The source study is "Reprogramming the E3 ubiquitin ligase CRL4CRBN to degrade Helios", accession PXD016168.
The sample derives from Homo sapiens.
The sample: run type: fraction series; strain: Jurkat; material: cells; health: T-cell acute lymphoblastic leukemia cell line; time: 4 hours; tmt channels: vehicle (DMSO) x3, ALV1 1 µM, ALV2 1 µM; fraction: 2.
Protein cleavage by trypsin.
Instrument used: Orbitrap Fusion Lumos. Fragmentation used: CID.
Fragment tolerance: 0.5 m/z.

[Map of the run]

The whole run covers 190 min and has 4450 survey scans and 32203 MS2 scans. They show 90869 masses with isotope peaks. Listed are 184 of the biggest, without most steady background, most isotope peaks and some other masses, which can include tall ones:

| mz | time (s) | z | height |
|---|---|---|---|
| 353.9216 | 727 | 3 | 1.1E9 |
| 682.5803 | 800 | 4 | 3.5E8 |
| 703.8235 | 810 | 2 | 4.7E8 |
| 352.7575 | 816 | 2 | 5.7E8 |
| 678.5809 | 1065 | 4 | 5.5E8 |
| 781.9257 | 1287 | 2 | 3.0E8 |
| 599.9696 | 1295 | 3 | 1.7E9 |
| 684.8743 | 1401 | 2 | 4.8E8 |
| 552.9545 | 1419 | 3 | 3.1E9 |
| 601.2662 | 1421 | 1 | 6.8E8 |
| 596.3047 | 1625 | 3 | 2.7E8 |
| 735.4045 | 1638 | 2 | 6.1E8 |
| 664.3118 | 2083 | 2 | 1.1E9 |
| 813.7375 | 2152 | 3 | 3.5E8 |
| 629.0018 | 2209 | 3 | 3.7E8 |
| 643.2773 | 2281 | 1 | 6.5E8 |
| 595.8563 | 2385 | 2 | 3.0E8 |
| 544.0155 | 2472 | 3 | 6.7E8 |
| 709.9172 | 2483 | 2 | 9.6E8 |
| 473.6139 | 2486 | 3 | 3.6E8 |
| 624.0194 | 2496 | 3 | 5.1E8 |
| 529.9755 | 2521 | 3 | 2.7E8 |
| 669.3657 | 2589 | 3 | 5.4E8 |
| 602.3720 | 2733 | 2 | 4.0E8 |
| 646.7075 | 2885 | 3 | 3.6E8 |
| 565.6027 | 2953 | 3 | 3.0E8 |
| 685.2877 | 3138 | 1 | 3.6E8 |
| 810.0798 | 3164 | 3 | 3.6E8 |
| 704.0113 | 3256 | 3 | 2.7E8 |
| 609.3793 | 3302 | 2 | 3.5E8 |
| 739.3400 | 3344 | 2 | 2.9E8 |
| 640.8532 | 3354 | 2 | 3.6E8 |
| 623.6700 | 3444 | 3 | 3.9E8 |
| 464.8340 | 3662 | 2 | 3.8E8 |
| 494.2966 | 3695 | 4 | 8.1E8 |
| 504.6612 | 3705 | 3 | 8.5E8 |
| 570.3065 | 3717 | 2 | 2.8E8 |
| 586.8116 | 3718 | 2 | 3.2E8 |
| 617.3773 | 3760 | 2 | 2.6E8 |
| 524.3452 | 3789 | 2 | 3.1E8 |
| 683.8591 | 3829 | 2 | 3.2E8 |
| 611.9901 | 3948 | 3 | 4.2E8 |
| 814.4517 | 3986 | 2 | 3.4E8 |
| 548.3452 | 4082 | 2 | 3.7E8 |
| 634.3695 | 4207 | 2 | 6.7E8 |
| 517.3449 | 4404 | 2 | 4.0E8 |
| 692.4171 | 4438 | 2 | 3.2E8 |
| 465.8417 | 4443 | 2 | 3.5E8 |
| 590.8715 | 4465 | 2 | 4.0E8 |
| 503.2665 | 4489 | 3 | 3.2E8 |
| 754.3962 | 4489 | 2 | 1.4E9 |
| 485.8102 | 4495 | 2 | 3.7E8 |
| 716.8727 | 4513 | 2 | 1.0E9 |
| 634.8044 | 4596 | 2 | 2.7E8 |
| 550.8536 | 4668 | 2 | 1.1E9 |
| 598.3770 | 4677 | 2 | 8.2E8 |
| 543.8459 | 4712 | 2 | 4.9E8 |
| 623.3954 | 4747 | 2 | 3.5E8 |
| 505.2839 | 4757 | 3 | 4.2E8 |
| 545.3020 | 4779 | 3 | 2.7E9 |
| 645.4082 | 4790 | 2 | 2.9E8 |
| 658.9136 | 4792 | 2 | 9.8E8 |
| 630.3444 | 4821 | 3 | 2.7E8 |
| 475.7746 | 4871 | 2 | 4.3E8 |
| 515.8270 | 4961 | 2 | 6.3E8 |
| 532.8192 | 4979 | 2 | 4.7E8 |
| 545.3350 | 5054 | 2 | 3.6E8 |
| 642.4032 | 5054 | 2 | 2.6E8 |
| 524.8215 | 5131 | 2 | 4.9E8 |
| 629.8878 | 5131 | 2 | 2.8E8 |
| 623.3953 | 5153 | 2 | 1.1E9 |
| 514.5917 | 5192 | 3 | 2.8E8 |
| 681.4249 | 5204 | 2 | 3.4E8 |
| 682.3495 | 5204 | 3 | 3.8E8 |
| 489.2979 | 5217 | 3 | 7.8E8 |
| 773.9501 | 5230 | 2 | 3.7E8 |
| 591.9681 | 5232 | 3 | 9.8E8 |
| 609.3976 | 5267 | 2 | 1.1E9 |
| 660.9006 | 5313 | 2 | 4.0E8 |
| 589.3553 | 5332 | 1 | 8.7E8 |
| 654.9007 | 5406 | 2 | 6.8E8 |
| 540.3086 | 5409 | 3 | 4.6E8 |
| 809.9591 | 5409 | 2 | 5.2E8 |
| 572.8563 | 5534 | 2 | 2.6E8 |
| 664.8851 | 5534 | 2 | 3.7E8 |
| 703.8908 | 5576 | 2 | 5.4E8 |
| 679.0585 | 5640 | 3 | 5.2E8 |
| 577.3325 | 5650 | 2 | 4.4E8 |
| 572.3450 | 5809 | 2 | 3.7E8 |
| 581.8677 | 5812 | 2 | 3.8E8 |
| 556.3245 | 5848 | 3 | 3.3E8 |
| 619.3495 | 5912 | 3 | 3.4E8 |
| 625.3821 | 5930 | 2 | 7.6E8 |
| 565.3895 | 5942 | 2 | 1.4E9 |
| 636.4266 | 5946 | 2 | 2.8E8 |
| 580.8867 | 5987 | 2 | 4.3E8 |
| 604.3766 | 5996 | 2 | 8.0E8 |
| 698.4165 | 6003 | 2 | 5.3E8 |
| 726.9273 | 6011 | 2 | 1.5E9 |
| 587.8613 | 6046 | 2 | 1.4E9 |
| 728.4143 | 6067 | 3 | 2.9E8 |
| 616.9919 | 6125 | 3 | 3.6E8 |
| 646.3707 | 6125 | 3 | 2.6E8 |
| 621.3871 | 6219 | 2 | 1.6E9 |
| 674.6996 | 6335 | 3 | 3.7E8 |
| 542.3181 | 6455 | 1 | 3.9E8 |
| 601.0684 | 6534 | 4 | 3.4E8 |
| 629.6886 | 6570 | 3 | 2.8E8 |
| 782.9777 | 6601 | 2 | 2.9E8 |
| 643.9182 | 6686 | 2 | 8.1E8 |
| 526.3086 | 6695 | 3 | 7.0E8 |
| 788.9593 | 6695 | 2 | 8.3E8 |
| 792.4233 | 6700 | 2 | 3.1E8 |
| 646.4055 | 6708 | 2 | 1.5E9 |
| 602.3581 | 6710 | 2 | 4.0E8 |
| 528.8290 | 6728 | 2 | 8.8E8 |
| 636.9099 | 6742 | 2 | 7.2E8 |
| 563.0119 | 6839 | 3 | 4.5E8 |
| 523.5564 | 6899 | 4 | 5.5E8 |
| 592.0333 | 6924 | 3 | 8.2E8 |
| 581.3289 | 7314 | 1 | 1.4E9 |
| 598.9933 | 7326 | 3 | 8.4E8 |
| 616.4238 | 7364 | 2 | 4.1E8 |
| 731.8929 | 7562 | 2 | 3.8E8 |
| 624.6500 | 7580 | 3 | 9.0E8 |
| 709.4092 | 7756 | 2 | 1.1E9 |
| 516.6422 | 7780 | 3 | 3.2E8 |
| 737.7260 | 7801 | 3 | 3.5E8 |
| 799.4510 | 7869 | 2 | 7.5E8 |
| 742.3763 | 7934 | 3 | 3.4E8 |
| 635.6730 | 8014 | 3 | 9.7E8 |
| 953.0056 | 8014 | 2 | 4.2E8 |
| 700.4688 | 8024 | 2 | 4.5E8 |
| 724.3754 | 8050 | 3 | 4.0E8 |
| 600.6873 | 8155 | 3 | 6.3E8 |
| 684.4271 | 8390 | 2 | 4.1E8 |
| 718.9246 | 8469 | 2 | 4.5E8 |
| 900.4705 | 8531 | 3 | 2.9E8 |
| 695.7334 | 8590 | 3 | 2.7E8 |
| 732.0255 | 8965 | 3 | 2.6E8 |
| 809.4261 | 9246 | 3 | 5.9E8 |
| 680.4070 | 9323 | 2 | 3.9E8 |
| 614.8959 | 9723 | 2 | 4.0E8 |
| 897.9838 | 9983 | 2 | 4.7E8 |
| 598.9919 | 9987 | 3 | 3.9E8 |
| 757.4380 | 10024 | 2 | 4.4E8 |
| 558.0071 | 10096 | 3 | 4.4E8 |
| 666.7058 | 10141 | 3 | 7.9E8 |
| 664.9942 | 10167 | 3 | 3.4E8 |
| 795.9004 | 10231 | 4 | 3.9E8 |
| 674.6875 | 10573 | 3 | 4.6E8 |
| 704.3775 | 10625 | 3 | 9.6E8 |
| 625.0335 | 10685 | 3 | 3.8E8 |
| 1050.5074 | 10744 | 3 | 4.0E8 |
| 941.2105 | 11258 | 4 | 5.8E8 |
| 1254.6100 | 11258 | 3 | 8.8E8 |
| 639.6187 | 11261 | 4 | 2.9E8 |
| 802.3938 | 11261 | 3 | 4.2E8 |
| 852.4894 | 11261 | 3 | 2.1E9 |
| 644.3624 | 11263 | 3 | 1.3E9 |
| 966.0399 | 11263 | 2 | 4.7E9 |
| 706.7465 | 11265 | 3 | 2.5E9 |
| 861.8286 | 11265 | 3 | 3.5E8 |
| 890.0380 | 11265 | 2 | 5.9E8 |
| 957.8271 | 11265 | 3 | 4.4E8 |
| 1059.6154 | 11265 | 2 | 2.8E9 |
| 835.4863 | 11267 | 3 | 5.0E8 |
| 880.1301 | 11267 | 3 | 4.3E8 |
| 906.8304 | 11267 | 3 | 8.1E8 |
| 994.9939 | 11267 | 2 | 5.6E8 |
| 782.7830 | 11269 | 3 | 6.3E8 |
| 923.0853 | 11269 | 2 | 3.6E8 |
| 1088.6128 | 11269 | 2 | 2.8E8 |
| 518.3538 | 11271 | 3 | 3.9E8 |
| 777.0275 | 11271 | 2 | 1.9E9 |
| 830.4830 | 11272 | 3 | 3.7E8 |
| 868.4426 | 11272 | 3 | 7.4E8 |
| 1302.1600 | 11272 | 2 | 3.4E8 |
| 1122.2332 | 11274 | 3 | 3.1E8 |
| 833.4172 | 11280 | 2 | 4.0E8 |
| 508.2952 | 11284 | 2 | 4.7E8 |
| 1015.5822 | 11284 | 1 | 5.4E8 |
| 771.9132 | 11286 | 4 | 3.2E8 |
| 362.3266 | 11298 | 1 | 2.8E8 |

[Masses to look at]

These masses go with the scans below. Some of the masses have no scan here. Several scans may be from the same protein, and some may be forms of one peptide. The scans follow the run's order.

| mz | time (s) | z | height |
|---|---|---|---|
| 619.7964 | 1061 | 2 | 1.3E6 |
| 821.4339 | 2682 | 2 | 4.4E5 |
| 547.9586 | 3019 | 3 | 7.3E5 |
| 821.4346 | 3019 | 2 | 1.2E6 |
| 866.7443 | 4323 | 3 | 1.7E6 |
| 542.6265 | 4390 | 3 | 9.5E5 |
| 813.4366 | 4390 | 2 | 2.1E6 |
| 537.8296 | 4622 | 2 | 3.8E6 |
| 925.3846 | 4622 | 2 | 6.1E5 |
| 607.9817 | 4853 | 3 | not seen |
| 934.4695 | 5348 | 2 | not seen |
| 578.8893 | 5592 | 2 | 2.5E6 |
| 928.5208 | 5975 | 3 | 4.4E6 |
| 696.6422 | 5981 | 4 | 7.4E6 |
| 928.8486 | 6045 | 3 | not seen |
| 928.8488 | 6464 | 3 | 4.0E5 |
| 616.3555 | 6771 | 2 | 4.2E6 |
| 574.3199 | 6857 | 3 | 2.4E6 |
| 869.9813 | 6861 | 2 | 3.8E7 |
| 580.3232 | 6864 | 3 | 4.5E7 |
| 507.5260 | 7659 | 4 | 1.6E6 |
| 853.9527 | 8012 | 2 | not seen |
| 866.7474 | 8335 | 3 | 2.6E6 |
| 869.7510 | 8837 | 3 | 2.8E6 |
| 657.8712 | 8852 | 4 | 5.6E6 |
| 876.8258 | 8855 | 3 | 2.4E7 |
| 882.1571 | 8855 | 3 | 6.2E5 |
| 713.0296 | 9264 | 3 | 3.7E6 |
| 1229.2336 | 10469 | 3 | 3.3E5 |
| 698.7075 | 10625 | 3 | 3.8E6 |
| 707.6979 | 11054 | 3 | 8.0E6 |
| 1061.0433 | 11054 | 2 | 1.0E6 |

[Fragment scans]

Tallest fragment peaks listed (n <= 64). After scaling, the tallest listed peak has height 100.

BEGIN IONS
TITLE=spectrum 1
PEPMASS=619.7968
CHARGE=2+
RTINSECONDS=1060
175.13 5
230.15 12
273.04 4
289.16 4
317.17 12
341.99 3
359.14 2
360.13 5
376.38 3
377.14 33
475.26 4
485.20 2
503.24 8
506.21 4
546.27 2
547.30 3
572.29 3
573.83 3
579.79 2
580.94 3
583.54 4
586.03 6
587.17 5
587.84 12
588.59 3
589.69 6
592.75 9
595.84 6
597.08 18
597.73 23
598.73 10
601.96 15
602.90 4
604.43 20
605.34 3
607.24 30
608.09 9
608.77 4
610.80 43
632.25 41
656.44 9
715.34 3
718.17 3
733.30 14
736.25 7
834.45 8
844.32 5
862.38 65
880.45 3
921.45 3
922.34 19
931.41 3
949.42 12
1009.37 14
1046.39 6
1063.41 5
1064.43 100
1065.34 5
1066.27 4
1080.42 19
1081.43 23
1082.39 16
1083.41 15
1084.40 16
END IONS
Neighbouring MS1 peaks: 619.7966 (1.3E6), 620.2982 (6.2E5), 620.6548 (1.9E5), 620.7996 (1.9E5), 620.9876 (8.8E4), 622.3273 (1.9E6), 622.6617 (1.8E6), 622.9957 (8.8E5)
Interpretation: (tmt)-SWETESDR (99%)
Peaks accounted for: y1 = 175.13, y2-17 = 273.04, a1 = 289.16, b1 = 317.17, y3-18 = 359.14, y3-17 = 360.13, y3 = 377.14, a2 = 475.26, b2-18 = 485.20, b2 = 503.24, y4 = 506.21, a3 = 604.43, y5 = 607.24, y5+i = 608.09, p-18^2 = 610.80, b3 = 632.25, b4-18 = 715.34, y6-18 = 718.17, b4 = 733.30, y6 = 736.25, b5-18 = 844.32, b5 = 862.38, a6 = 921.45, y7 = 922.34, b6-18 = 931.41, b6 = 949.42, b7-18 = 1046.39, b7 = 1064.43, b7+i = 1065.34

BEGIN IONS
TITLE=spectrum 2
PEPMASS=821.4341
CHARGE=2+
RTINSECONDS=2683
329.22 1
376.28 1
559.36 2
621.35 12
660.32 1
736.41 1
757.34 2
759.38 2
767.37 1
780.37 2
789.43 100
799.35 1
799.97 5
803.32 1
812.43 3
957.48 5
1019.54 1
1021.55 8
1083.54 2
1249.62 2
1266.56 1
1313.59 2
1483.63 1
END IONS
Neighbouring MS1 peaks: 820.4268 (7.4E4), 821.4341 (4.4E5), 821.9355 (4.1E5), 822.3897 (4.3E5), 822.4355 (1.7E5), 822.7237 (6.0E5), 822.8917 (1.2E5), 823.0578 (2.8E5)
Interpretation: (tmt)-VTETVM(ox)N(deam)GGMK(tmt) (99%)
Peaks accounted for: b1 = 329.22, y1 = 376.28, b3 = 559.36, y4 = 621.35, b5 = 759.38, p-18^2 = 812.43, b7 = 1021.55, b10 = 1266.56, y10 = 1313.59

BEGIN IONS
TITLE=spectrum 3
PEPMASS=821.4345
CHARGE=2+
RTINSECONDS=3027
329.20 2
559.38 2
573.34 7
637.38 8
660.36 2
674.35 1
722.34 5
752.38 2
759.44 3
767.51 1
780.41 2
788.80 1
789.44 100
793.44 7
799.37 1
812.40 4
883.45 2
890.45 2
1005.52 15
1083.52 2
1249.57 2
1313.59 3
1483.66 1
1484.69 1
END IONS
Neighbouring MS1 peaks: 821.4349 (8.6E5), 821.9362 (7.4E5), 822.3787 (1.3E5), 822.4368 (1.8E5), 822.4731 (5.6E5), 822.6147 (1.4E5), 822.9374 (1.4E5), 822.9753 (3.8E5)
Same precursor as scan 2, but 6 min later. A modification may sit on another residue here, which would move the fragments between the two sites. The peaks in common include scan 2's b1, b3, b5 and y10.
Interpretation: (tmt)-VTETVMN(deam)GGM(ox)K(tmt) (99%)
Peaks accounted for: b1 = 329.20, b3 = 559.38, y4 = 637.38, b4 = 660.36, y5 = 752.38, b5 = 759.44, p-18^2 = 812.40, y6 = 883.45, b6 = 890.45, b7 = 1005.52, y8 = 1083.52, b10-17 = 1249.57, y10 = 1313.59

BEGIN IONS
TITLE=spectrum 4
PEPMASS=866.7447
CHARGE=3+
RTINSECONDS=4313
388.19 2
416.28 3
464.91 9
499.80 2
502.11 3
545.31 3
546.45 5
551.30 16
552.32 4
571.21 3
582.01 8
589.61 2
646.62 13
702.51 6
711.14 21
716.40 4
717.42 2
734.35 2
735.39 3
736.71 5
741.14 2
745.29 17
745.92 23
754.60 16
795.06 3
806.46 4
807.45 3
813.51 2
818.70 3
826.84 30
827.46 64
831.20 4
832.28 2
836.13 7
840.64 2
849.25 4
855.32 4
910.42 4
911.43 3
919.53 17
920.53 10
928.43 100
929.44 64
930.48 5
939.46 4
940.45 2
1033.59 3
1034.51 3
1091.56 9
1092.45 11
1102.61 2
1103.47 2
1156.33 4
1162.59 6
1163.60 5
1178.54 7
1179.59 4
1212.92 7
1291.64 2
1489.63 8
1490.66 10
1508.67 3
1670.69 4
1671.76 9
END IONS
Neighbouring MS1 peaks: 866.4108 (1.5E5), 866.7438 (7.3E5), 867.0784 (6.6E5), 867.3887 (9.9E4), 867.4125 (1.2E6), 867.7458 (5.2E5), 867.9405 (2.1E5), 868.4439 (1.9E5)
Interpretation: (tmt)-ASYPSAINEEESYPDGNEGAIR (99%)
Peaks accounted for: b2 = 388.19, y4 = 416.28, y9^2 = 464.91, y5 = 545.31, y10^2 = 546.45, b3 = 551.30, b3+i = 552.32, b10^2 = 646.62, b11^2 = 711.14, y7 = 716.40, b5 = 735.39, b12-18^2 = 745.29, b12^2 = 754.60, b6 = 806.46, b6+i = 807.45, b13-18^2 = 826.84, b13^2 = 836.13, y9-18 = 910.42, b7 = 919.53, b7+i = 920.53, y9 = 928.43, y9+i = 929.44, b8 = 1033.59, y10 = 1091.56, b18^2 = 1092.45, b9 = 1162.59, y11 = 1178.54, y11+i = 1179.59, b10 = 1291.64, b12-18 = 1489.63, b12-17 = 1490.66, b13 = 1670.69

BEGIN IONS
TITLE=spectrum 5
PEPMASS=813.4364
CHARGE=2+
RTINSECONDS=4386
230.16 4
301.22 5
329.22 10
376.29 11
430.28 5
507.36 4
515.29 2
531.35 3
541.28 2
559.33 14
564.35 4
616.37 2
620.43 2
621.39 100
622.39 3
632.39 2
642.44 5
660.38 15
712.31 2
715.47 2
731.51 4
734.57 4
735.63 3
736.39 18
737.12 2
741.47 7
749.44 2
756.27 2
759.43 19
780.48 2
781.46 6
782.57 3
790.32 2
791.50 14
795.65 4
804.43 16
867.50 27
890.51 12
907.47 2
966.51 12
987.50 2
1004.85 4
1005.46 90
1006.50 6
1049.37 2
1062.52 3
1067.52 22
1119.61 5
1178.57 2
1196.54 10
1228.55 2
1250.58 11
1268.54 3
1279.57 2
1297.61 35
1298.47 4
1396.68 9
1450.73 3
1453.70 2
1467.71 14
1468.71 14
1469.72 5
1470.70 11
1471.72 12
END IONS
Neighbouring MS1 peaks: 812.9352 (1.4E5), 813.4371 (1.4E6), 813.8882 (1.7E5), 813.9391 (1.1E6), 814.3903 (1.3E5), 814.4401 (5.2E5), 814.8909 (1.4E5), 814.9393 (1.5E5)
Relative to scan 2, this peptide measures about 16.00 Da lighter. Recurring here: that scan's b1, b3, b5, y1 and y4. Shifted by that mass: that scan's b7 to 1005.46, b10 to 1250.58, y10 to 1297.61.
Interpretation: (tmt)-VTETVMN(deam)GGMK(tmt) (99%)
Peaks accounted for: a1 = 301.22, b1 = 329.22, y1 = 376.29, b2 = 430.28, y2 = 507.36, a3 = 531.35, b3-18 = 541.28, b3 = 559.33, y3 = 564.35, y4 = 621.39, y4+i = 622.39, a4 = 632.39, b4-18 = 642.44, b4 = 660.38, a5 = 731.51, y5 = 736.39, b5-18 = 741.47, b5 = 759.43, p-18^2 = 804.43, y6 = 867.50, b6 = 890.51, y7 = 966.51, b7-18 = 987.50, b7 = 1005.46, b7+i = 1006.50, b8 = 1062.52, y8 = 1067.52, b9 = 1119.61, y9-18 = 1178.57, y9 = 1196.54, b10 = 1250.58, y10 = 1297.61, y10+i = 1298.47

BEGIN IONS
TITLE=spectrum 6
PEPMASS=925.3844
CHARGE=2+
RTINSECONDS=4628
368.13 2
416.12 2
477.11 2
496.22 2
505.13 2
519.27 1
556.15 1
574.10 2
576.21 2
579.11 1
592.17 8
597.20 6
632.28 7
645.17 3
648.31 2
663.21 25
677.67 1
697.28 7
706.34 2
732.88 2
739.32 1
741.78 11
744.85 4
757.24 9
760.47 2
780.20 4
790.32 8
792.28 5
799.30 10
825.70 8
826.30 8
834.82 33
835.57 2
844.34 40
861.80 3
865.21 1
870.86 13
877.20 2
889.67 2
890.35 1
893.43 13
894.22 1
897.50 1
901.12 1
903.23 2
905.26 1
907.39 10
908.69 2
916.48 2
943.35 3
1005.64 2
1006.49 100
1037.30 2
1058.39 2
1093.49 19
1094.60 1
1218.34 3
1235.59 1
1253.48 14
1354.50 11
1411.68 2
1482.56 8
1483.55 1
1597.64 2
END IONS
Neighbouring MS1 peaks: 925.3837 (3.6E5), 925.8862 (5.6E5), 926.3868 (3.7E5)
Interpretation: (tmt)-C(cam)ELC(cam)DVSC(cam)TGADAY (99%)
Peaks accounted for: y3 = 368.13, y6 = 597.20, b3 = 632.28, y7 = 757.24, b4 = 792.28, y8-18 = 826.30, y8 = 844.34, b5 = 907.39, p-18^2 = 916.48, y9 = 943.35, b6 = 1006.49, y10 = 1058.39, b7 = 1093.49, b7+i = 1094.60, y11 = 1218.34, b8 = 1253.48, b9 = 1354.50, b11 = 1482.56, b11+i = 1483.55, b12 = 1597.64

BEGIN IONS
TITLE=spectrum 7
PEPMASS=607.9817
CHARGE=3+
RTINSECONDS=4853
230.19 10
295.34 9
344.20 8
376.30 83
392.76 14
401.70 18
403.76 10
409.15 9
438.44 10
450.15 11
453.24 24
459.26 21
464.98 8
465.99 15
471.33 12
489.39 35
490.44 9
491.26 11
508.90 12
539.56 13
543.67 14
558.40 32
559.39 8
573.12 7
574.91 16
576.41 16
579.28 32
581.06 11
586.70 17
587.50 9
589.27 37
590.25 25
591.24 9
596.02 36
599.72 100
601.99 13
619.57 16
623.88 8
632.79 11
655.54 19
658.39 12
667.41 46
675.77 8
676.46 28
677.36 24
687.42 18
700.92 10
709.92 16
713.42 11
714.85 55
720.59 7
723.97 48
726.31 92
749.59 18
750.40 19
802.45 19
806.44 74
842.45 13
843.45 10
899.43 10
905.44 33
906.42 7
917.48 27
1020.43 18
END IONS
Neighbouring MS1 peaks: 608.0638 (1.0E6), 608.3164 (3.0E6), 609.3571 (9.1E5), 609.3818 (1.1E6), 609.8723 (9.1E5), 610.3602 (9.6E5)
Interpretation: (tmt)-NFGEEVDDE(-h2o)SLK(tmt) (45%); (tmt)-NFGEEVDD(-h2o)ESLK(tmt) (30%); (tmt)-NFGEEVDDES(-h2o)LK(tmt) (10%)
Fragments explained for the leading candidate: b1 = 344.20, y1 = 376.30, y5^2 = 401.70, b6^2 = 453.24, y6^2 = 459.26, y2-18 = 471.33, y2 = 489.39, y2+i = 490.44, b2 = 491.26, y7^2 = 508.90, y3-18 = 558.40, y8^2 = 573.12, y3 = 576.41, p-18^3 = 601.99, b9^2 = 623.88, b10^2 = 667.41, y4 = 687.42, b11-18^2 = 714.85, b11^2 = 723.97, y5 = 802.45, b5 = 806.44, b6 = 905.44, b6+i = 906.42, y6 = 917.48, b7 = 1020.43

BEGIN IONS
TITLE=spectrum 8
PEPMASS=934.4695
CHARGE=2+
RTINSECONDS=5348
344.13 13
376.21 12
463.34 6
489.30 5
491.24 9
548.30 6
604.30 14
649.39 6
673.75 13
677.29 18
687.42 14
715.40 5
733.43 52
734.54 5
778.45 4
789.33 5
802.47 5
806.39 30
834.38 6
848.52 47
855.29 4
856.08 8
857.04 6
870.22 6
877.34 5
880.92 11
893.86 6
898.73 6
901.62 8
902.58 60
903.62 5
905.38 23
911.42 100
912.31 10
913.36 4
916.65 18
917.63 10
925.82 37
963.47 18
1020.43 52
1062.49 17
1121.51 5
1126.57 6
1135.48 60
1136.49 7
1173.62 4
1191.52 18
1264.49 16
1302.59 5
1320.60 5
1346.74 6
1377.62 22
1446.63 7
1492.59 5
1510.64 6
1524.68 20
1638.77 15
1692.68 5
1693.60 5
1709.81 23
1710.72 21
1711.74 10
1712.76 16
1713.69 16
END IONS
Interpretation: (tmt)-NFGEEVDDES(fo)LK(tmt) (90%)
Peaks accounted for: b1 = 344.13, y1 = 376.21, a2 = 463.34, y2 = 489.30, b2 = 491.24, b3 = 548.30, y3 = 604.30, a4 = 649.39, b4 = 677.29, y4-18 = 715.40, y4 = 733.43, y4+i = 734.54, a5 = 778.45, b5-17 = 789.33, b5 = 806.39, y5 = 848.52, a6 = 877.34, b6 = 905.38, p-18^2 = 925.82, y6 = 963.47, b7 = 1020.43, y7 = 1062.49, b8 = 1135.48, b8+i = 1136.49, y8-18 = 1173.62, y8 = 1191.52, b9 = 1264.49, y9-18 = 1302.59, y9 = 1320.60, y10 = 1377.62, b11 = 1492.59, y11 = 1524.68

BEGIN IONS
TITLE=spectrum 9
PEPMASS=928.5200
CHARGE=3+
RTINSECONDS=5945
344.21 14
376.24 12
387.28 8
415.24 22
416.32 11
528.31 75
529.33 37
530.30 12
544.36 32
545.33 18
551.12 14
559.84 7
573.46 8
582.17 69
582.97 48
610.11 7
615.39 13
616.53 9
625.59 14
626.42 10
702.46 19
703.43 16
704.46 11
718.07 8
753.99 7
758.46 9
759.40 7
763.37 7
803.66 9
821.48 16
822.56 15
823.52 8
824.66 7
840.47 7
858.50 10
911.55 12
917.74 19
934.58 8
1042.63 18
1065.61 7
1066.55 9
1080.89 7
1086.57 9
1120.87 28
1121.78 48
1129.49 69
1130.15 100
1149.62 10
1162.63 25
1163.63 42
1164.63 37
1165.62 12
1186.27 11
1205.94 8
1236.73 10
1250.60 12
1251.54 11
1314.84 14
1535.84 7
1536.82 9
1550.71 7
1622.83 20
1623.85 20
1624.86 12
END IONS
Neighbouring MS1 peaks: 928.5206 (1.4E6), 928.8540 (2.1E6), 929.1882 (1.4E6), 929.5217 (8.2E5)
Interpretation: (tmt)-NALPPVLTTVNGQSPPEHSAPAK(tmt) (99%)
Peaks accounted for: b1 = 344.21, y1 = 376.24, a2 = 387.28, b2 = 415.24, b3 = 528.31, y3 = 544.36, y9^2 = 582.17, y4 = 615.39, y5 = 702.46, y12^2 = 718.07, b6 = 821.48, b7 = 934.58, y8 = 1065.61, b20^2 = 1120.87, y9 = 1162.63

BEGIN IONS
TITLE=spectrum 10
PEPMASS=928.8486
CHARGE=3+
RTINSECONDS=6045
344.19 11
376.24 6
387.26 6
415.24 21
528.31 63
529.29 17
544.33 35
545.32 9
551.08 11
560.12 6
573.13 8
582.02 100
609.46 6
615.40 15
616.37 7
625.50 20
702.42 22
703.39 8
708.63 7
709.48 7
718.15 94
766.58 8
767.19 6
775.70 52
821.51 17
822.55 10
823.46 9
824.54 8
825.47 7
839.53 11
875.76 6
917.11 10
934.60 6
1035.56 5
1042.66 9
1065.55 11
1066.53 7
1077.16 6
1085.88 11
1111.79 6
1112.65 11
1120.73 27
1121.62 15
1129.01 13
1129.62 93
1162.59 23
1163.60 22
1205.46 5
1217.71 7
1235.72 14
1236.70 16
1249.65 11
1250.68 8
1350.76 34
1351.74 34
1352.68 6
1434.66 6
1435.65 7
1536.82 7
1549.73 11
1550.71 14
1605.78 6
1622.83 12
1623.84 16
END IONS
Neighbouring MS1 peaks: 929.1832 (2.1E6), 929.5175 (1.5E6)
Relative to scan 9, the neutral mass is about 0.99 Da heavier. The peaks in common include scan 9's y1, y3, y4, y5, y8, y9, y9^2 and y12^2.
Interpretation: (tmt)-NALPPVLTTVN(deam)GQSPPEHSAPAK(tmt) (98%)
Peaks accounted for: b1 = 344.19, y1 = 376.24, a2 = 387.26, b2 = 415.24, b3 = 528.31, b3+i = 529.29, y3 = 544.33, y3+i = 545.32, y9^2 = 582.02, y4 = 615.40, y4+i = 616.37, y10^2 or b4 = 625.50, y5 = 702.42, y5+i = 703.39, y12^2 = 718.15, y13-18^2 = 766.58, y13^2 = 775.70, b6 = 821.51, b6+i = 822.55, y6 = 839.53, y15^2 = 875.76, y16-18^2 = 917.11, b7 = 934.60, b8 = 1035.56, y8 = 1065.55, y8+i = 1066.53, b19^2 = 1085.88, y20^2 = 1129.01, y9 = 1162.59, b10-18 = 1217.71, b10 = 1235.72, y10 = 1249.65, y10+i = 1250.68, b11 = 1350.76, b11+i = 1351.74, y12 = 1434.66, y13 = 1549.73, y13+i = 1550.71, b14-17 = 1605.78, b14 = 1622.83

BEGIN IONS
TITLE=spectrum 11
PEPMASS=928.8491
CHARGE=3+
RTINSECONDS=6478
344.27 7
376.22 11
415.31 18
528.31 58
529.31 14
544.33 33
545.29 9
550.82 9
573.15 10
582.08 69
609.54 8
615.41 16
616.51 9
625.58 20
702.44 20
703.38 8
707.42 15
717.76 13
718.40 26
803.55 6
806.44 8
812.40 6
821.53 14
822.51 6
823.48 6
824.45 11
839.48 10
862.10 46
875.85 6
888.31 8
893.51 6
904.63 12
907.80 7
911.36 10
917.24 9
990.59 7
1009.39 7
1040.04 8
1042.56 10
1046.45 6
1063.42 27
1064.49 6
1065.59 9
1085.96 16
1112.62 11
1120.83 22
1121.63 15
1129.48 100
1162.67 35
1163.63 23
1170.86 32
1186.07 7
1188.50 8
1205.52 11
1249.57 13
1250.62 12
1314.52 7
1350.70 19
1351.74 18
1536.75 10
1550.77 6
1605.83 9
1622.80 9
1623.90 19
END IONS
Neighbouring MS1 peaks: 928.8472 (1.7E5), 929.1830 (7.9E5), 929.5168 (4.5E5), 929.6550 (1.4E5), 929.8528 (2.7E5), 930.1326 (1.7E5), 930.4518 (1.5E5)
The same precursor as scan 10, but 7 min later. The peaks in common include that scan's y5, y6, y8, y9, y9^2, y10, y12^2 and y20^2.
Interpretation: (tmt)-NALPPVLTTVN(deam)GQSPPEHSAPAK(tmt) (85%)
Peaks accounted for: b1 = 344.27, y1 = 376.22, b2 = 415.31, b3 = 528.31, b3+i = 529.31, y3 = 544.33, y3+i = 545.29, y9^2 = 582.08, y4 = 615.41, y10^2 or b4 = 625.58, y5 = 702.44, y5+i = 703.38, y12^2 = 717.76, b6 = 821.53, y6 = 839.48, y8 = 1065.59, b19^2 = 1085.96, y20^2 = 1129.48, y9 = 1162.67, y9+i = 1163.63, y21^2 = 1186.07, b22^2 = 1205.52, y10 = 1249.57, y10+i = 1250.62, b11 = 1350.70, b11+i = 1351.74, b14-17 = 1605.83, b14 = 1622.80

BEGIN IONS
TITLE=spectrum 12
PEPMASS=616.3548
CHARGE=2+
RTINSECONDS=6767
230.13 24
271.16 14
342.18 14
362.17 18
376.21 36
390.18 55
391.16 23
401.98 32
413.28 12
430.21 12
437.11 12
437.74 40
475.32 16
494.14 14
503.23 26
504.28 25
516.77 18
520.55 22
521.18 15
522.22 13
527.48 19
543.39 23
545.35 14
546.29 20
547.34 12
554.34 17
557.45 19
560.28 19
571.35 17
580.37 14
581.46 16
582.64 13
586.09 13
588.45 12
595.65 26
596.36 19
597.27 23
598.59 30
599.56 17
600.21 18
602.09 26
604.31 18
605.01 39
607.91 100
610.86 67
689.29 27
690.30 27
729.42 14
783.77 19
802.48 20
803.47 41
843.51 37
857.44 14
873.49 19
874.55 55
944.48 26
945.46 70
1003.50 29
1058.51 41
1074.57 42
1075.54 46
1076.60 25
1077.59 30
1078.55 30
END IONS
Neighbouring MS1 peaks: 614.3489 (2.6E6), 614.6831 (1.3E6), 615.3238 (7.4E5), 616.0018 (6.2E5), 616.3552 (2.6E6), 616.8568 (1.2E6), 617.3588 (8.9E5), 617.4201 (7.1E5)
Interpretation: (tmt)-C(cam)LDALAALR (99%)
Peaks accounted for: y2-17 = 271.16, y3-17 = 342.18, a1 = 362.17, b1 = 390.18, y4 = 430.21, a2 = 475.32, b2 = 503.23, y5 = 543.39, b3-18 = 600.21, b4 = 689.29, y7 = 729.42, b5 = 802.48, b6 = 873.49, b7 = 944.48

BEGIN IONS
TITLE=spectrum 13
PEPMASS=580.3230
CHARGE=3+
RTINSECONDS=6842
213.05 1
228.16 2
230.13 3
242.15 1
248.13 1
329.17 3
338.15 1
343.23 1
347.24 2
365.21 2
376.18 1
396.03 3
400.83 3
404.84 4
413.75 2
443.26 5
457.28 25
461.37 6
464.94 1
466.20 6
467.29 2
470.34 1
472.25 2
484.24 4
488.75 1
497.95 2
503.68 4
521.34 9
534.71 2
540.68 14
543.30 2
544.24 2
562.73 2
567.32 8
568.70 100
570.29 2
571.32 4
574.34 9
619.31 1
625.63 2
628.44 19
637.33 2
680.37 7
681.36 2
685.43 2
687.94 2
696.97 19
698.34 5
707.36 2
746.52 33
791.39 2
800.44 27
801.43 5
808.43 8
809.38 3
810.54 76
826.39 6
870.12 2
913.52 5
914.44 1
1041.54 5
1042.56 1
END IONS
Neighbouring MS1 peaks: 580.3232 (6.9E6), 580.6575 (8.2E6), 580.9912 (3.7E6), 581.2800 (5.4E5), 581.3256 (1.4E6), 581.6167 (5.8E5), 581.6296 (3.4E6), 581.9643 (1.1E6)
Interpretation: (tmt)-LEVGGDIQLTHVQT (99%)
Peaks accounted for: y2-18 = 230.13, y3-18 = 329.17, y7-18^2 = 404.84, b7^2 = 457.28, y8-18^2 = 461.37, y4-18 = 466.20, y4-18+i = 467.29, b2 = 472.25, y4 = 484.24, b8^2 = 521.34, y5-18 = 567.32, b9-18^2 = 568.70, b3 = 571.32, p-18^3 = 574.34, b4 or b10^2 = 628.44, y6-18 = 680.37, y6-18+i = 681.36, b11^2 = 696.97, y6 = 698.34, b12^2 = 746.52, b6 = 800.44, y7-18 = 808.43, b13^2 = 810.54, y7 = 826.39, b7 = 913.52, b7+i = 914.44, b8 = 1041.54, b8+i = 1042.56

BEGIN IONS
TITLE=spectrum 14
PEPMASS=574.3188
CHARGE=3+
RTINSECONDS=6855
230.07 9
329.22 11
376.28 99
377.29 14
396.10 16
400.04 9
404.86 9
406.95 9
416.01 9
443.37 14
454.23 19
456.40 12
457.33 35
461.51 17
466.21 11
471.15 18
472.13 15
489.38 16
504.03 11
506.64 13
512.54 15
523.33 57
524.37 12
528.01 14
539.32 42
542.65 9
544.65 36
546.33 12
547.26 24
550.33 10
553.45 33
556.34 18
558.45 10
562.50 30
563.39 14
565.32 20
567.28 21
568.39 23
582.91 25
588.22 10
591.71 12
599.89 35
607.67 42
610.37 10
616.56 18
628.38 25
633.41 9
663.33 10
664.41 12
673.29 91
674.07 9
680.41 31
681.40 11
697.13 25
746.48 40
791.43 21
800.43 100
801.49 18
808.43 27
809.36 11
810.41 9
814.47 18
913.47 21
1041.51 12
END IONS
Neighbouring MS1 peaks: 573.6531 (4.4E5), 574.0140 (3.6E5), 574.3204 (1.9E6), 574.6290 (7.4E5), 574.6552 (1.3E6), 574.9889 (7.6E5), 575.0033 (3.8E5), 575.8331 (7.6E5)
Relative to scan 13, the neutral mass is about 18.01 Da lighter. The peaks in common include that scan's b6, b7, b7^2, b8, b11^2 and b12^2. Moved by the same mass: that scan's y4 to 466.21, y6 to 680.41, y7 to 808.43.
Interpretation: (tmt)-LEVGGDIQLTHVQT(-h2o) (85%)
Peaks accounted for: y2 = 230.07, y3 = 329.22, y7^2 = 404.86, b7^2 = 457.33, y8^2 = 461.51, y4 = 466.21, y10^2 = 547.26, b3-18 = 553.45, y5 = 567.28, p-18^3 = 568.39, b4-18 = 610.37, b4 or b10^2 = 628.38, y6-17 = 663.33, y6 = 680.41, y6+i = 681.40, b11^2 = 697.13, b12^2 = 746.48, y7-17 = 791.43, b6 = 800.43, b6+i = 801.49, y7 = 808.43, y7+i = 809.36, b7 = 913.47, b8 = 1041.51

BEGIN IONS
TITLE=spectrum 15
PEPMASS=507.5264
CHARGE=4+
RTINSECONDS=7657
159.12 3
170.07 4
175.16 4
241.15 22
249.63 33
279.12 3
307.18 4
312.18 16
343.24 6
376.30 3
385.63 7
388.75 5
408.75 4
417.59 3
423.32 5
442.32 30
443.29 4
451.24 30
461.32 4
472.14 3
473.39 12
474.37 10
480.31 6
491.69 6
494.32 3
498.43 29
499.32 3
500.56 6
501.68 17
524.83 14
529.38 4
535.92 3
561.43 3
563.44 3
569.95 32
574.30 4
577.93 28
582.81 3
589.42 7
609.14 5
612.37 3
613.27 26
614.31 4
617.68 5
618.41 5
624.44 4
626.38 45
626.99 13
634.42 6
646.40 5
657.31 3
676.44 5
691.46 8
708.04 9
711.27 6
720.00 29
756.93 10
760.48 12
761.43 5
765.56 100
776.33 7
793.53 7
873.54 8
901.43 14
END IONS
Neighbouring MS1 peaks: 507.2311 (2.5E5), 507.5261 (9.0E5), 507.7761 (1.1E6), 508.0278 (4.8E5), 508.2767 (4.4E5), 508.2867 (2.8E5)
Interpretation: (tmt)-IVFGNIHQIYDWHR (99%)
Peaks accounted for: imm. W = 159.12, y1 = 175.16, y3^2 = 249.63, y4^2 = 307.18, y2 = 312.18, b1 = 343.24, b2 = 442.32, b2+i = 443.29, y3 = 498.43, y3+i = 499.32, b8^2 = 569.95, y8^2 = 577.93, b3 = 589.42, y4 = 613.27, y4+i = 614.31, b9^2 = 626.38, y9^2 = 634.42, b4 = 646.40, y10^2 = 691.46, b10^2 = 708.04, y11^2 = 720.00, b5 = 760.48, b5+i = 761.43, b11^2 = 765.56, y5 = 776.33, y12^2 = 793.53, b6 = 873.54

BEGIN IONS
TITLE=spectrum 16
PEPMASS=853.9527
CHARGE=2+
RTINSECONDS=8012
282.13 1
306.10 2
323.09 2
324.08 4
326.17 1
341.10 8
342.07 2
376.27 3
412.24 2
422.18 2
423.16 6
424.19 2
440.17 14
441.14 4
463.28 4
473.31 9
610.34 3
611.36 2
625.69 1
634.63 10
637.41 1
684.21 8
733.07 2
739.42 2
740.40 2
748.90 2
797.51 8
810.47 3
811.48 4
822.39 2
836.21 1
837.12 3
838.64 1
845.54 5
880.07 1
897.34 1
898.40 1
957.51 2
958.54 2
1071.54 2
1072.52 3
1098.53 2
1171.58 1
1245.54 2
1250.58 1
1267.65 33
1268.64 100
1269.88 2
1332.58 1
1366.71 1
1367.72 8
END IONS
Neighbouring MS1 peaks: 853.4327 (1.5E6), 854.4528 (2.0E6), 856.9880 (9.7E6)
Interpretation: NPEVPVNFAEFSK(tmt) (99%)
Peaks accounted for: b3-18 = 323.09, b3-17 = 324.08, b3 = 341.10, y1 = 376.27, b4-18 = 422.18, b4-17 = 423.16, b4-17+i = 424.19, b4 = 440.17, b4+i = 441.14, y2 = 463.28, y3 = 610.34, y3+i = 611.36, y9^2 = 634.63, y4 = 739.42, y5 = 810.47, y6 = 957.51, y7 = 1071.54, y9 = 1267.65

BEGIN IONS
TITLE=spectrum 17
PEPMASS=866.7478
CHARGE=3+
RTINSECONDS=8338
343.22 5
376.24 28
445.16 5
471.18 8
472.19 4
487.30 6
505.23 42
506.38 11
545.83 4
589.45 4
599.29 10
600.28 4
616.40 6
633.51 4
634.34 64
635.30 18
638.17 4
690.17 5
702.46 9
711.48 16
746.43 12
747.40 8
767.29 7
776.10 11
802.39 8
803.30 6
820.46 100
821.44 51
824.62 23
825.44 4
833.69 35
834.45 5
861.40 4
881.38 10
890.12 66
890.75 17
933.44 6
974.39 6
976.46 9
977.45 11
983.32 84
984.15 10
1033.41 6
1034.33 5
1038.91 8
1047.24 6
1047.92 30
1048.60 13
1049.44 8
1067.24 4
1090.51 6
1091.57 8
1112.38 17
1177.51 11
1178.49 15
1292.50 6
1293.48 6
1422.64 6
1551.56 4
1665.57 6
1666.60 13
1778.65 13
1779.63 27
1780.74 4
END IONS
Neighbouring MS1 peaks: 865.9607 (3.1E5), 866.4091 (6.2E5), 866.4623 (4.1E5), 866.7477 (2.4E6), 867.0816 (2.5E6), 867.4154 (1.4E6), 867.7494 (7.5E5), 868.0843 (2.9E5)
Interpretation: (tmt)-IQQFDDGGSDEEDIWEEK(tmt) (99%)
Peaks accounted for: b1 = 343.22, y1 = 376.24, b2 = 471.18, y2-18 = 487.30, y2 = 505.23, y2+i = 506.38, b3 = 599.29, b3+i = 600.28, y3-18 = 616.40, y3 = 634.34, y3+i = 635.30, b11-18^2 or y9-18^2 = 702.46, y9^2 or b11^2 = 711.48, b4 = 746.43, b12^2 = 776.10, y4-18 = 802.39, y4 = 820.46, y4+i = 821.44, b13^2 = 833.69, b5 = 861.40, b14-18^2 or b14-17^2 = 881.38, b14^2 = 890.12, y5 = 933.44, b6 = 976.46, b15^2 = 983.32, b7 = 1033.41, b7+i = 1034.33, b16^2 = 1047.92, y6 = 1048.60, y6+i = 1049.44, b8 = 1090.51, b17^2 = 1112.38, y7 or b9 = 1177.51, b10 = 1292.50, b10+i = 1293.48, b13 = 1665.57, b14 = 1778.65

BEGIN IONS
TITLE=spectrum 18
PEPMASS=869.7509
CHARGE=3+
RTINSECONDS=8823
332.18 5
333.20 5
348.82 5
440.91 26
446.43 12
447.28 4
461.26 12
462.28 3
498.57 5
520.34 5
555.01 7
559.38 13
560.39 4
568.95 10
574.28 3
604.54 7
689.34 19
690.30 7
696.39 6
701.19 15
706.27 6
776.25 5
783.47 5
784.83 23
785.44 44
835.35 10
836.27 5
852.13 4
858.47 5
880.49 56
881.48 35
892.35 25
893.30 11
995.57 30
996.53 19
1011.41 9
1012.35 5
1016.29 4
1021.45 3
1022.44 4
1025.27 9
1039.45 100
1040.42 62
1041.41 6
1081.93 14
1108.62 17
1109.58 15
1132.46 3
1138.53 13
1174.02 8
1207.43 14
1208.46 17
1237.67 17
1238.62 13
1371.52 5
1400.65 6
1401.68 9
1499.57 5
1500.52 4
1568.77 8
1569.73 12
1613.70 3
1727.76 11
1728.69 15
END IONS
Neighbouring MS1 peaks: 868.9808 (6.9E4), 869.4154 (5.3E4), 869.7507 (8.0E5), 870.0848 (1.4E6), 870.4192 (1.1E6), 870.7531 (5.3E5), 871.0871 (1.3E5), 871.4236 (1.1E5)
Interpretation: (tmt)-DNSC(cam)EGFPAYELDPSHLLASR (99%)
Peaks accounted for: y6^2 = 348.82, y8^2 = 440.91, y4 = 446.43, y4+i = 447.28, y10^2 = 555.01, y5 = 559.38, y5+i = 560.39, b8^2 = 568.95, b4-17 = 689.34, b4-17+i = 690.30, y6 = 696.39, y12^2 = 701.19, b4 = 706.27, y7 = 783.47, y14^2 = 784.83, b5 = 835.35, b5+i = 836.27, y15^2 = 858.47, y8 = 880.49, y8+i = 881.48, b6 = 892.35, b6+i = 893.30, y9 = 995.57, y9+i = 996.53, a7 = 1011.41, b7-18 = 1021.45, b16^2 = 1025.27, b7 = 1039.45, b7+i = 1040.42, b17^2 = 1081.93, y10 = 1108.62, y10+i = 1109.58, b19^2 = 1174.02, b9 = 1207.43, y11 = 1237.67, y11+i = 1238.62, y12 = 1400.65, b11 = 1499.57, b11+i = 1500.52, y14 = 1568.77, b13 = 1727.76

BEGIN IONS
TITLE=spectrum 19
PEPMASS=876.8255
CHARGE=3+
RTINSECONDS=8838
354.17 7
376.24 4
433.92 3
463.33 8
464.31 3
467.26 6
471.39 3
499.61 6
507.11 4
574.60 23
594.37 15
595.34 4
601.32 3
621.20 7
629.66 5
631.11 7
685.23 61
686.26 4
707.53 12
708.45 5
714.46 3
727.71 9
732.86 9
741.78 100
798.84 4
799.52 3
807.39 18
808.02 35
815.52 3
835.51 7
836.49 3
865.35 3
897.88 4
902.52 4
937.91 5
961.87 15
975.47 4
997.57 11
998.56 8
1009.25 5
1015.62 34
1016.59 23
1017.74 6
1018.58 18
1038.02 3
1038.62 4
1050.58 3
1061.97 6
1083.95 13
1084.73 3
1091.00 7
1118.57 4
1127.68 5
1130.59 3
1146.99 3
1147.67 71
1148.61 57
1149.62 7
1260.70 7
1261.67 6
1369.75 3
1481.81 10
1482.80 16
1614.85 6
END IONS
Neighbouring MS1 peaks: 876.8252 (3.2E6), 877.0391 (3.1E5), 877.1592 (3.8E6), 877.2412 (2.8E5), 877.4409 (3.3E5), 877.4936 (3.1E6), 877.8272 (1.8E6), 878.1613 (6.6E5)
Interpretation: (tmt)-FSHLTSLPQQLPSQQLMSK(tmt) (99%)
Peaks accounted for: y1 = 376.24, y2 = 463.33, b2 = 464.31, y8^2 = 574.60, y3 = 594.37, y3+i = 595.34, b3 = 601.32, y9^2 = 631.11, b10^2 = 685.23, y4 = 707.53, y4+i = 708.45, b4 = 714.46, b11-18^2 or b11-17^2 = 732.86, b11^2 = 741.78, y12^2 = 807.39, b5 = 815.52, y5 = 835.51, y5+i = 836.49, b6 = 902.52, b15^2 = 961.87, b7-18 = 997.57, b7-18+i = 998.56, b7 = 1015.62, b7+i = 1016.59, y7 = 1050.58, b17^2 = 1083.95, y8-17 = 1130.59, y8 = 1147.67, y8+i = 1148.61, y9 = 1260.70, y9+i = 1261.67, b11 = 1481.81

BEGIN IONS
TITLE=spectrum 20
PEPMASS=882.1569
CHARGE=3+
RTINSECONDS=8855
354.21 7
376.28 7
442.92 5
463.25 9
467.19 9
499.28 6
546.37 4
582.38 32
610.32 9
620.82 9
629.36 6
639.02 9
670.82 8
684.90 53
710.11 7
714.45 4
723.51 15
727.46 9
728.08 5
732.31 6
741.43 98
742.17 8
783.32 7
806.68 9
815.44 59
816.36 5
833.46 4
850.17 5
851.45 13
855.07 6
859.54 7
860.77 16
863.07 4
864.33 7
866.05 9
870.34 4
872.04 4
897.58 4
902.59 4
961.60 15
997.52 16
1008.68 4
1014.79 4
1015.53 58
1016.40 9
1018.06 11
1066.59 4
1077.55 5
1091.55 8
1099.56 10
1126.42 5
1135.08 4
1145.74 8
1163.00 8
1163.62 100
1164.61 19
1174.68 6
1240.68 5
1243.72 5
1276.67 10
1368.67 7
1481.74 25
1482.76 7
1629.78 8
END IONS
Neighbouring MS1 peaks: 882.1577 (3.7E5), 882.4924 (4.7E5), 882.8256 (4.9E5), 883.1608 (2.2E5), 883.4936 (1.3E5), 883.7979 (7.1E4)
Relative to scan 19, the neutral mass is about 15.99 Da heavier. The peaks in common include scan 19's b6, b7, b10^2, b11, b11^2, b15^2, y1 and y2. Moved by the same mass: scan 19's y3 to 610.32, y4 to 723.51, y5 to 851.45, y7 to 1066.59, y8 to 1163.62.
Interpretation: (tmt)-FSHLTSLPQQLPSQQLM(ox)SK(tmt) (99%)
Peaks accounted for: y1 = 376.28, y2 = 463.25, y8^2 = 582.38, y3 = 610.32, b9^2 = 620.82, y9^2 = 639.02, b10^2 = 684.90, b4 = 714.45, y4 = 723.51, b11^2 = 741.43, b5 or y12^2 = 815.44, y5 = 851.45, y13-18^2 = 863.07, y13^2 = 872.04, b14^2 = 897.58, b6 = 902.59, b15^2 = 961.60, b7-18 = 997.52, b7 = 1015.53, b7+i = 1016.40, b16^2 = 1018.06, y7 = 1066.59, y8 = 1163.62, y8+i = 1164.61, b9 = 1240.68, y9 = 1276.67, b10 = 1368.67, b11 = 1481.74, b11+i = 1482.76, y12 = 1629.78

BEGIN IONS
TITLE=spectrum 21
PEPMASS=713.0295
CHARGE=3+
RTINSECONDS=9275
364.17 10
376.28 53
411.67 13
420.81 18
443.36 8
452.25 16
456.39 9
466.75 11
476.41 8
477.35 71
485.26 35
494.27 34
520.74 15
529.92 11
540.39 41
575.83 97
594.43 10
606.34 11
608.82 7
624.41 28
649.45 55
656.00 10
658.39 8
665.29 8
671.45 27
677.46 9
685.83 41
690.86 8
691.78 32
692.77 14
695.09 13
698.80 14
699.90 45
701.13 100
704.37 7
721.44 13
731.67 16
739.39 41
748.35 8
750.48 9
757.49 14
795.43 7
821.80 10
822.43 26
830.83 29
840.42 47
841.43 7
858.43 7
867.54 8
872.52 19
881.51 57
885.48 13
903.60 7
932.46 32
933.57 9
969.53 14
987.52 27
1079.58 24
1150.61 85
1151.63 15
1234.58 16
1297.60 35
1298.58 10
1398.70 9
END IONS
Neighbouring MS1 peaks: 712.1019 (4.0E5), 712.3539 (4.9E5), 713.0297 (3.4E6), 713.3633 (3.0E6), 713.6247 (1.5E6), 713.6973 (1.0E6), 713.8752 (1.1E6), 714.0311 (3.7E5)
Interpretation: (tmt)-LLNC(cam)SDFAFTDM(ox)TK(tmt) (99%)
Peaks accounted for: y1 = 376.28, y5^2 = 420.81, b2 = 456.39, b6^2 = 466.75, y2 = 477.35, y6^2 = 494.27, y7-18^2 = 520.74, y7^2 = 529.92, b7^2 = 540.39, b8^2 = 575.83, y8-18^2 = 594.43, y3-18 = 606.34, y3 = 624.41, b9^2 = 649.45, b10-18^2 = 690.86, b10^2 = 699.90, y10^2 = 704.37, y4-18 = 721.44, y4 = 739.39, b11-18^2 = 748.35, b11^2 = 757.49, b12^2 = 830.83, y5 = 840.42, b13-18^2 = 872.52, b13^2 = 881.51, b6 = 932.46, b6+i = 933.57, y6-18 = 969.53, y6 = 987.52, b7 = 1079.58, b8 = 1150.61, b8+i = 1151.63, b9 = 1297.60, b9+i = 1298.58, b10 = 1398.70

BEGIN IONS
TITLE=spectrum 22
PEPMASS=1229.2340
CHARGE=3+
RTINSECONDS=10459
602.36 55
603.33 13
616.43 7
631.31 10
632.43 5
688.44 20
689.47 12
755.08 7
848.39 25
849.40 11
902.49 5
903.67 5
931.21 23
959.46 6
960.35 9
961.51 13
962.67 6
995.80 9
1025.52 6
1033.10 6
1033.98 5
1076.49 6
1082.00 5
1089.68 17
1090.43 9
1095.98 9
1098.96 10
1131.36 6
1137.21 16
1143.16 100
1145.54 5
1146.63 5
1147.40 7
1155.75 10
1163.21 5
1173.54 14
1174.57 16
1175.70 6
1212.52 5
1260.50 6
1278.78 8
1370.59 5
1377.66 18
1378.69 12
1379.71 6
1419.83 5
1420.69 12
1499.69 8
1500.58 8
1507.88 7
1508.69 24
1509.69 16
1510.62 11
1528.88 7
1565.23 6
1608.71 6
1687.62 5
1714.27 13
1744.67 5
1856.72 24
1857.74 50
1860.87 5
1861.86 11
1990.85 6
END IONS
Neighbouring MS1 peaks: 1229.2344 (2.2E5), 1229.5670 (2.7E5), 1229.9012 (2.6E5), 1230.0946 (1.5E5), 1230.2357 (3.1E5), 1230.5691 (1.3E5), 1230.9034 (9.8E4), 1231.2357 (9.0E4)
Interpretation: LFPNSLDQTDMHGDSEYNIMFGPDIC(cam)GPGTK(tmt) (90%)
Peaks accounted for: y4 = 631.31, y4+i = 632.43, y5 = 688.44, y5+i = 689.47, y12^2 = 755.08, y6 = 848.39, y6+i = 849.40, y7 = 961.51, y7+i = 962.67, b18^2 = 1033.10, y8 = 1076.49, b19^2 = 1089.68, b10 = 1131.36, y9 = 1173.54, y11 = 1377.66, y11+i = 1378.69, b25^2 = 1419.83, b26^2 = 1499.69, y25^2 = 1507.88, y12 = 1508.69, y12+i = 1509.69

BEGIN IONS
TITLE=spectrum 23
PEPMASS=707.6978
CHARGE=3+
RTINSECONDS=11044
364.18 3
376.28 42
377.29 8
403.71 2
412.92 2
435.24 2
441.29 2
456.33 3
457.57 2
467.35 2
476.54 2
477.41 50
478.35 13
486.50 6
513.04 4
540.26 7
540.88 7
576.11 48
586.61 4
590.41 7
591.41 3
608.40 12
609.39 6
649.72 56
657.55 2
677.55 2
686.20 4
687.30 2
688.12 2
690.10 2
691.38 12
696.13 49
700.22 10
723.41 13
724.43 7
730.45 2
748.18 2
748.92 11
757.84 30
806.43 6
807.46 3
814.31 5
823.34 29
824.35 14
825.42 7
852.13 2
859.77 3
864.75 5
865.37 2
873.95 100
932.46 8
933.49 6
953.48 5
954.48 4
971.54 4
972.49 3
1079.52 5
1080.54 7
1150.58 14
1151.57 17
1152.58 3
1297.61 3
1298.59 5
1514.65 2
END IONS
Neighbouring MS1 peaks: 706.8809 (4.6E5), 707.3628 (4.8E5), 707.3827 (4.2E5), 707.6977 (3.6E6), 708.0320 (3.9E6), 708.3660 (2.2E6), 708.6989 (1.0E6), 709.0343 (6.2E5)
Relative to scan 21, this peptide measures about 16.00 Da lighter. Shared peaks include scan 21's b8, b8^2, b9, b9^2, b10^2, b11^2, y1 and y2. Moved by the same mass, divided by the ion's charge: that scan's y3 to 608.40, y4 to 723.41, y6 to 971.54, y10^2 to 696.13.
Interpretation: (tmt)-LLNC(cam)SDFAFTDMTK(tmt) (99%)
Peaks accounted for: y1 = 376.28, y1+i = 377.29, b2 = 456.33, y2 = 477.41, y2+i = 478.35, b7^2 = 540.26, b8^2 = 576.11, y3-18 = 590.41, y3 = 608.40, y3+i = 609.39, b9^2 = 649.72, y10^2 = 696.13, b10^2 = 700.22, y4 = 723.41, y4+i = 724.43, b4 = 730.45, b11^2 = 757.84, y5-18 = 806.43, b12^2 = 823.34, b6 = 932.46, b6+i = 933.49, y6-18 = 953.48, y6 = 971.54, y6+i = 972.49, b7 = 1079.52, b8 = 1150.58, b9 = 1297.61

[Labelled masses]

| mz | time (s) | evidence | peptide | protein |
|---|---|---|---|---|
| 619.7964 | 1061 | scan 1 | (tmt)-SWETESDR | USP24 |
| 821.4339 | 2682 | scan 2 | (tmt)-VTETVM(ox)N(deam)GGMK(tmt) | PPP6R3 |
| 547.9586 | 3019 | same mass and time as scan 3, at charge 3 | (tmt)-VTETVMN(deam)GGM(ox)K(tmt) | PPP6R3 |
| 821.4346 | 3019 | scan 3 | (tmt)-VTETVMN(deam)GGM(ox)K(tmt) | PPP6R3 |
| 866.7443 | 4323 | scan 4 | (tmt)-ASYPSAINEEESYPDGNEGAIR | SMCR8 |
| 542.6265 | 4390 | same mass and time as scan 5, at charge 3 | (tmt)-VTETVMN(deam)GGMK(tmt) | PPP6R3 |
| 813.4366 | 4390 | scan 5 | (tmt)-VTETVMN(deam)GGMK(tmt) | PPP6R3 |
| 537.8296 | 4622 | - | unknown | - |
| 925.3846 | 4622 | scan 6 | (tmt)-C(cam)ELC(cam)DVSC(cam)TGADAY | ZFR |
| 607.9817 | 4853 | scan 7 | (tmt)-NFGEEVDDE(-h2o)SLK(tmt) (site uncertain) | PABPC4 |
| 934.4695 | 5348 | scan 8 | (tmt)-NFGEEVDDES(fo)LK(tmt) | PABPC4 |
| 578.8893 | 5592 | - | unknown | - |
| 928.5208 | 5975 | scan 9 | (tmt)-NALPPVLTTVNGQSPPEHSAPAK(tmt) | LARP1 |
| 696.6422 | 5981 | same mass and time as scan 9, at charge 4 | (tmt)-NALPPVLTTVNGQSPPEHSAPAK(tmt) | LARP1 |
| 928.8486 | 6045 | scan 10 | (tmt)-NALPPVLTTVN(deam)GQSPPEHSAPAK(tmt) | LARP1 |
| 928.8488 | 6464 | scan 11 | (tmt)-NALPPVLTTVN(deam)GQSPPEHSAPAK(tmt) | LARP1 |
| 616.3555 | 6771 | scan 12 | (tmt)-C(cam)LDALAALR | ZFR |
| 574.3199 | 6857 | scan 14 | (tmt)-LEVGGDIQLTHVQT(-h2o) | LGALS9 (or a close relative) |
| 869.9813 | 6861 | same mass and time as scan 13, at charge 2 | (tmt)-LEVGGDIQLTHVQT | LGALS9 (or a close relative) |
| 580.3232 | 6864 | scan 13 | (tmt)-LEVGGDIQLTHVQT | LGALS9 (or a close relative) |
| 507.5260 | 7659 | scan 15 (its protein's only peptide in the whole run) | (tmt)-IVFGNIHQIYDWHR | TRIO (rests on one peptide) |
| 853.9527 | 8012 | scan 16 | NPEVPVNFAEFSK(tmt) | HMGB3 |
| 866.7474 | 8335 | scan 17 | (tmt)-IQQFDDGGSDEEDIWEEK(tmt) | PPP6R3 |
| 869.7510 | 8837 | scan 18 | (tmt)-DNSC(cam)EGFPAYELDPSHLLASR | SMCR8 |
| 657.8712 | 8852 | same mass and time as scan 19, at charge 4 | (tmt)-FSHLTSLPQQLPSQQLMSK(tmt) | LARP1 |
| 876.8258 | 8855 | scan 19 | (tmt)-FSHLTSLPQQLPSQQLMSK(tmt) | LARP1 |
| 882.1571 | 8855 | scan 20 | (tmt)-FSHLTSLPQQLPSQQLM(ox)SK(tmt) | LARP1 |
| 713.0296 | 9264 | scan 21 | (tmt)-LLNC(cam)SDFAFTDM(ox)TK(tmt) | VPS33B |
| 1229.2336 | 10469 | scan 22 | LFPNSLDQTDMHGDSEYNIMFGPDIC(cam)GPGTK(tmt) | CALR |
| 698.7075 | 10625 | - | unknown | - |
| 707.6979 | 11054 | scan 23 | (tmt)-LLNC(cam)SDFAFTDMTK(tmt) | VPS33B |
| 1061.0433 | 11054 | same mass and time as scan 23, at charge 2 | (tmt)-LLNC(cam)SDFAFTDMTK(tmt) | VPS33B |

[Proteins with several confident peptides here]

- Scans 2, 3, 5 and 17: 2 peptides of Serine/threonine-protein phosphatase 6 regulatory subunit 3 (PPP6R3, Q5H9R7). These scans cover residues 609-626 and 789-799 of its 873 residues.
- Scans 4 and 18: 2 peptides of Guanine nucleotide exchange protein SMCR8 (SMCR8, Q8TEV9). These scans cover residues 535-556 and 641-661 of its 937 residues.
- Scans 6 and 12: 2 peptides of Zinc finger RNA-binding protein (ZFR, Q96KR1). These scans cover residues 384-397 and 899-907 of its 1074 residues.
- Scans 9, 10, 11, 19 and 20: 2 peptides of La-related protein 1 (LARP1, Q6PKG0). These scans cover residues 130-152 and 579-597 of its 1096 residues.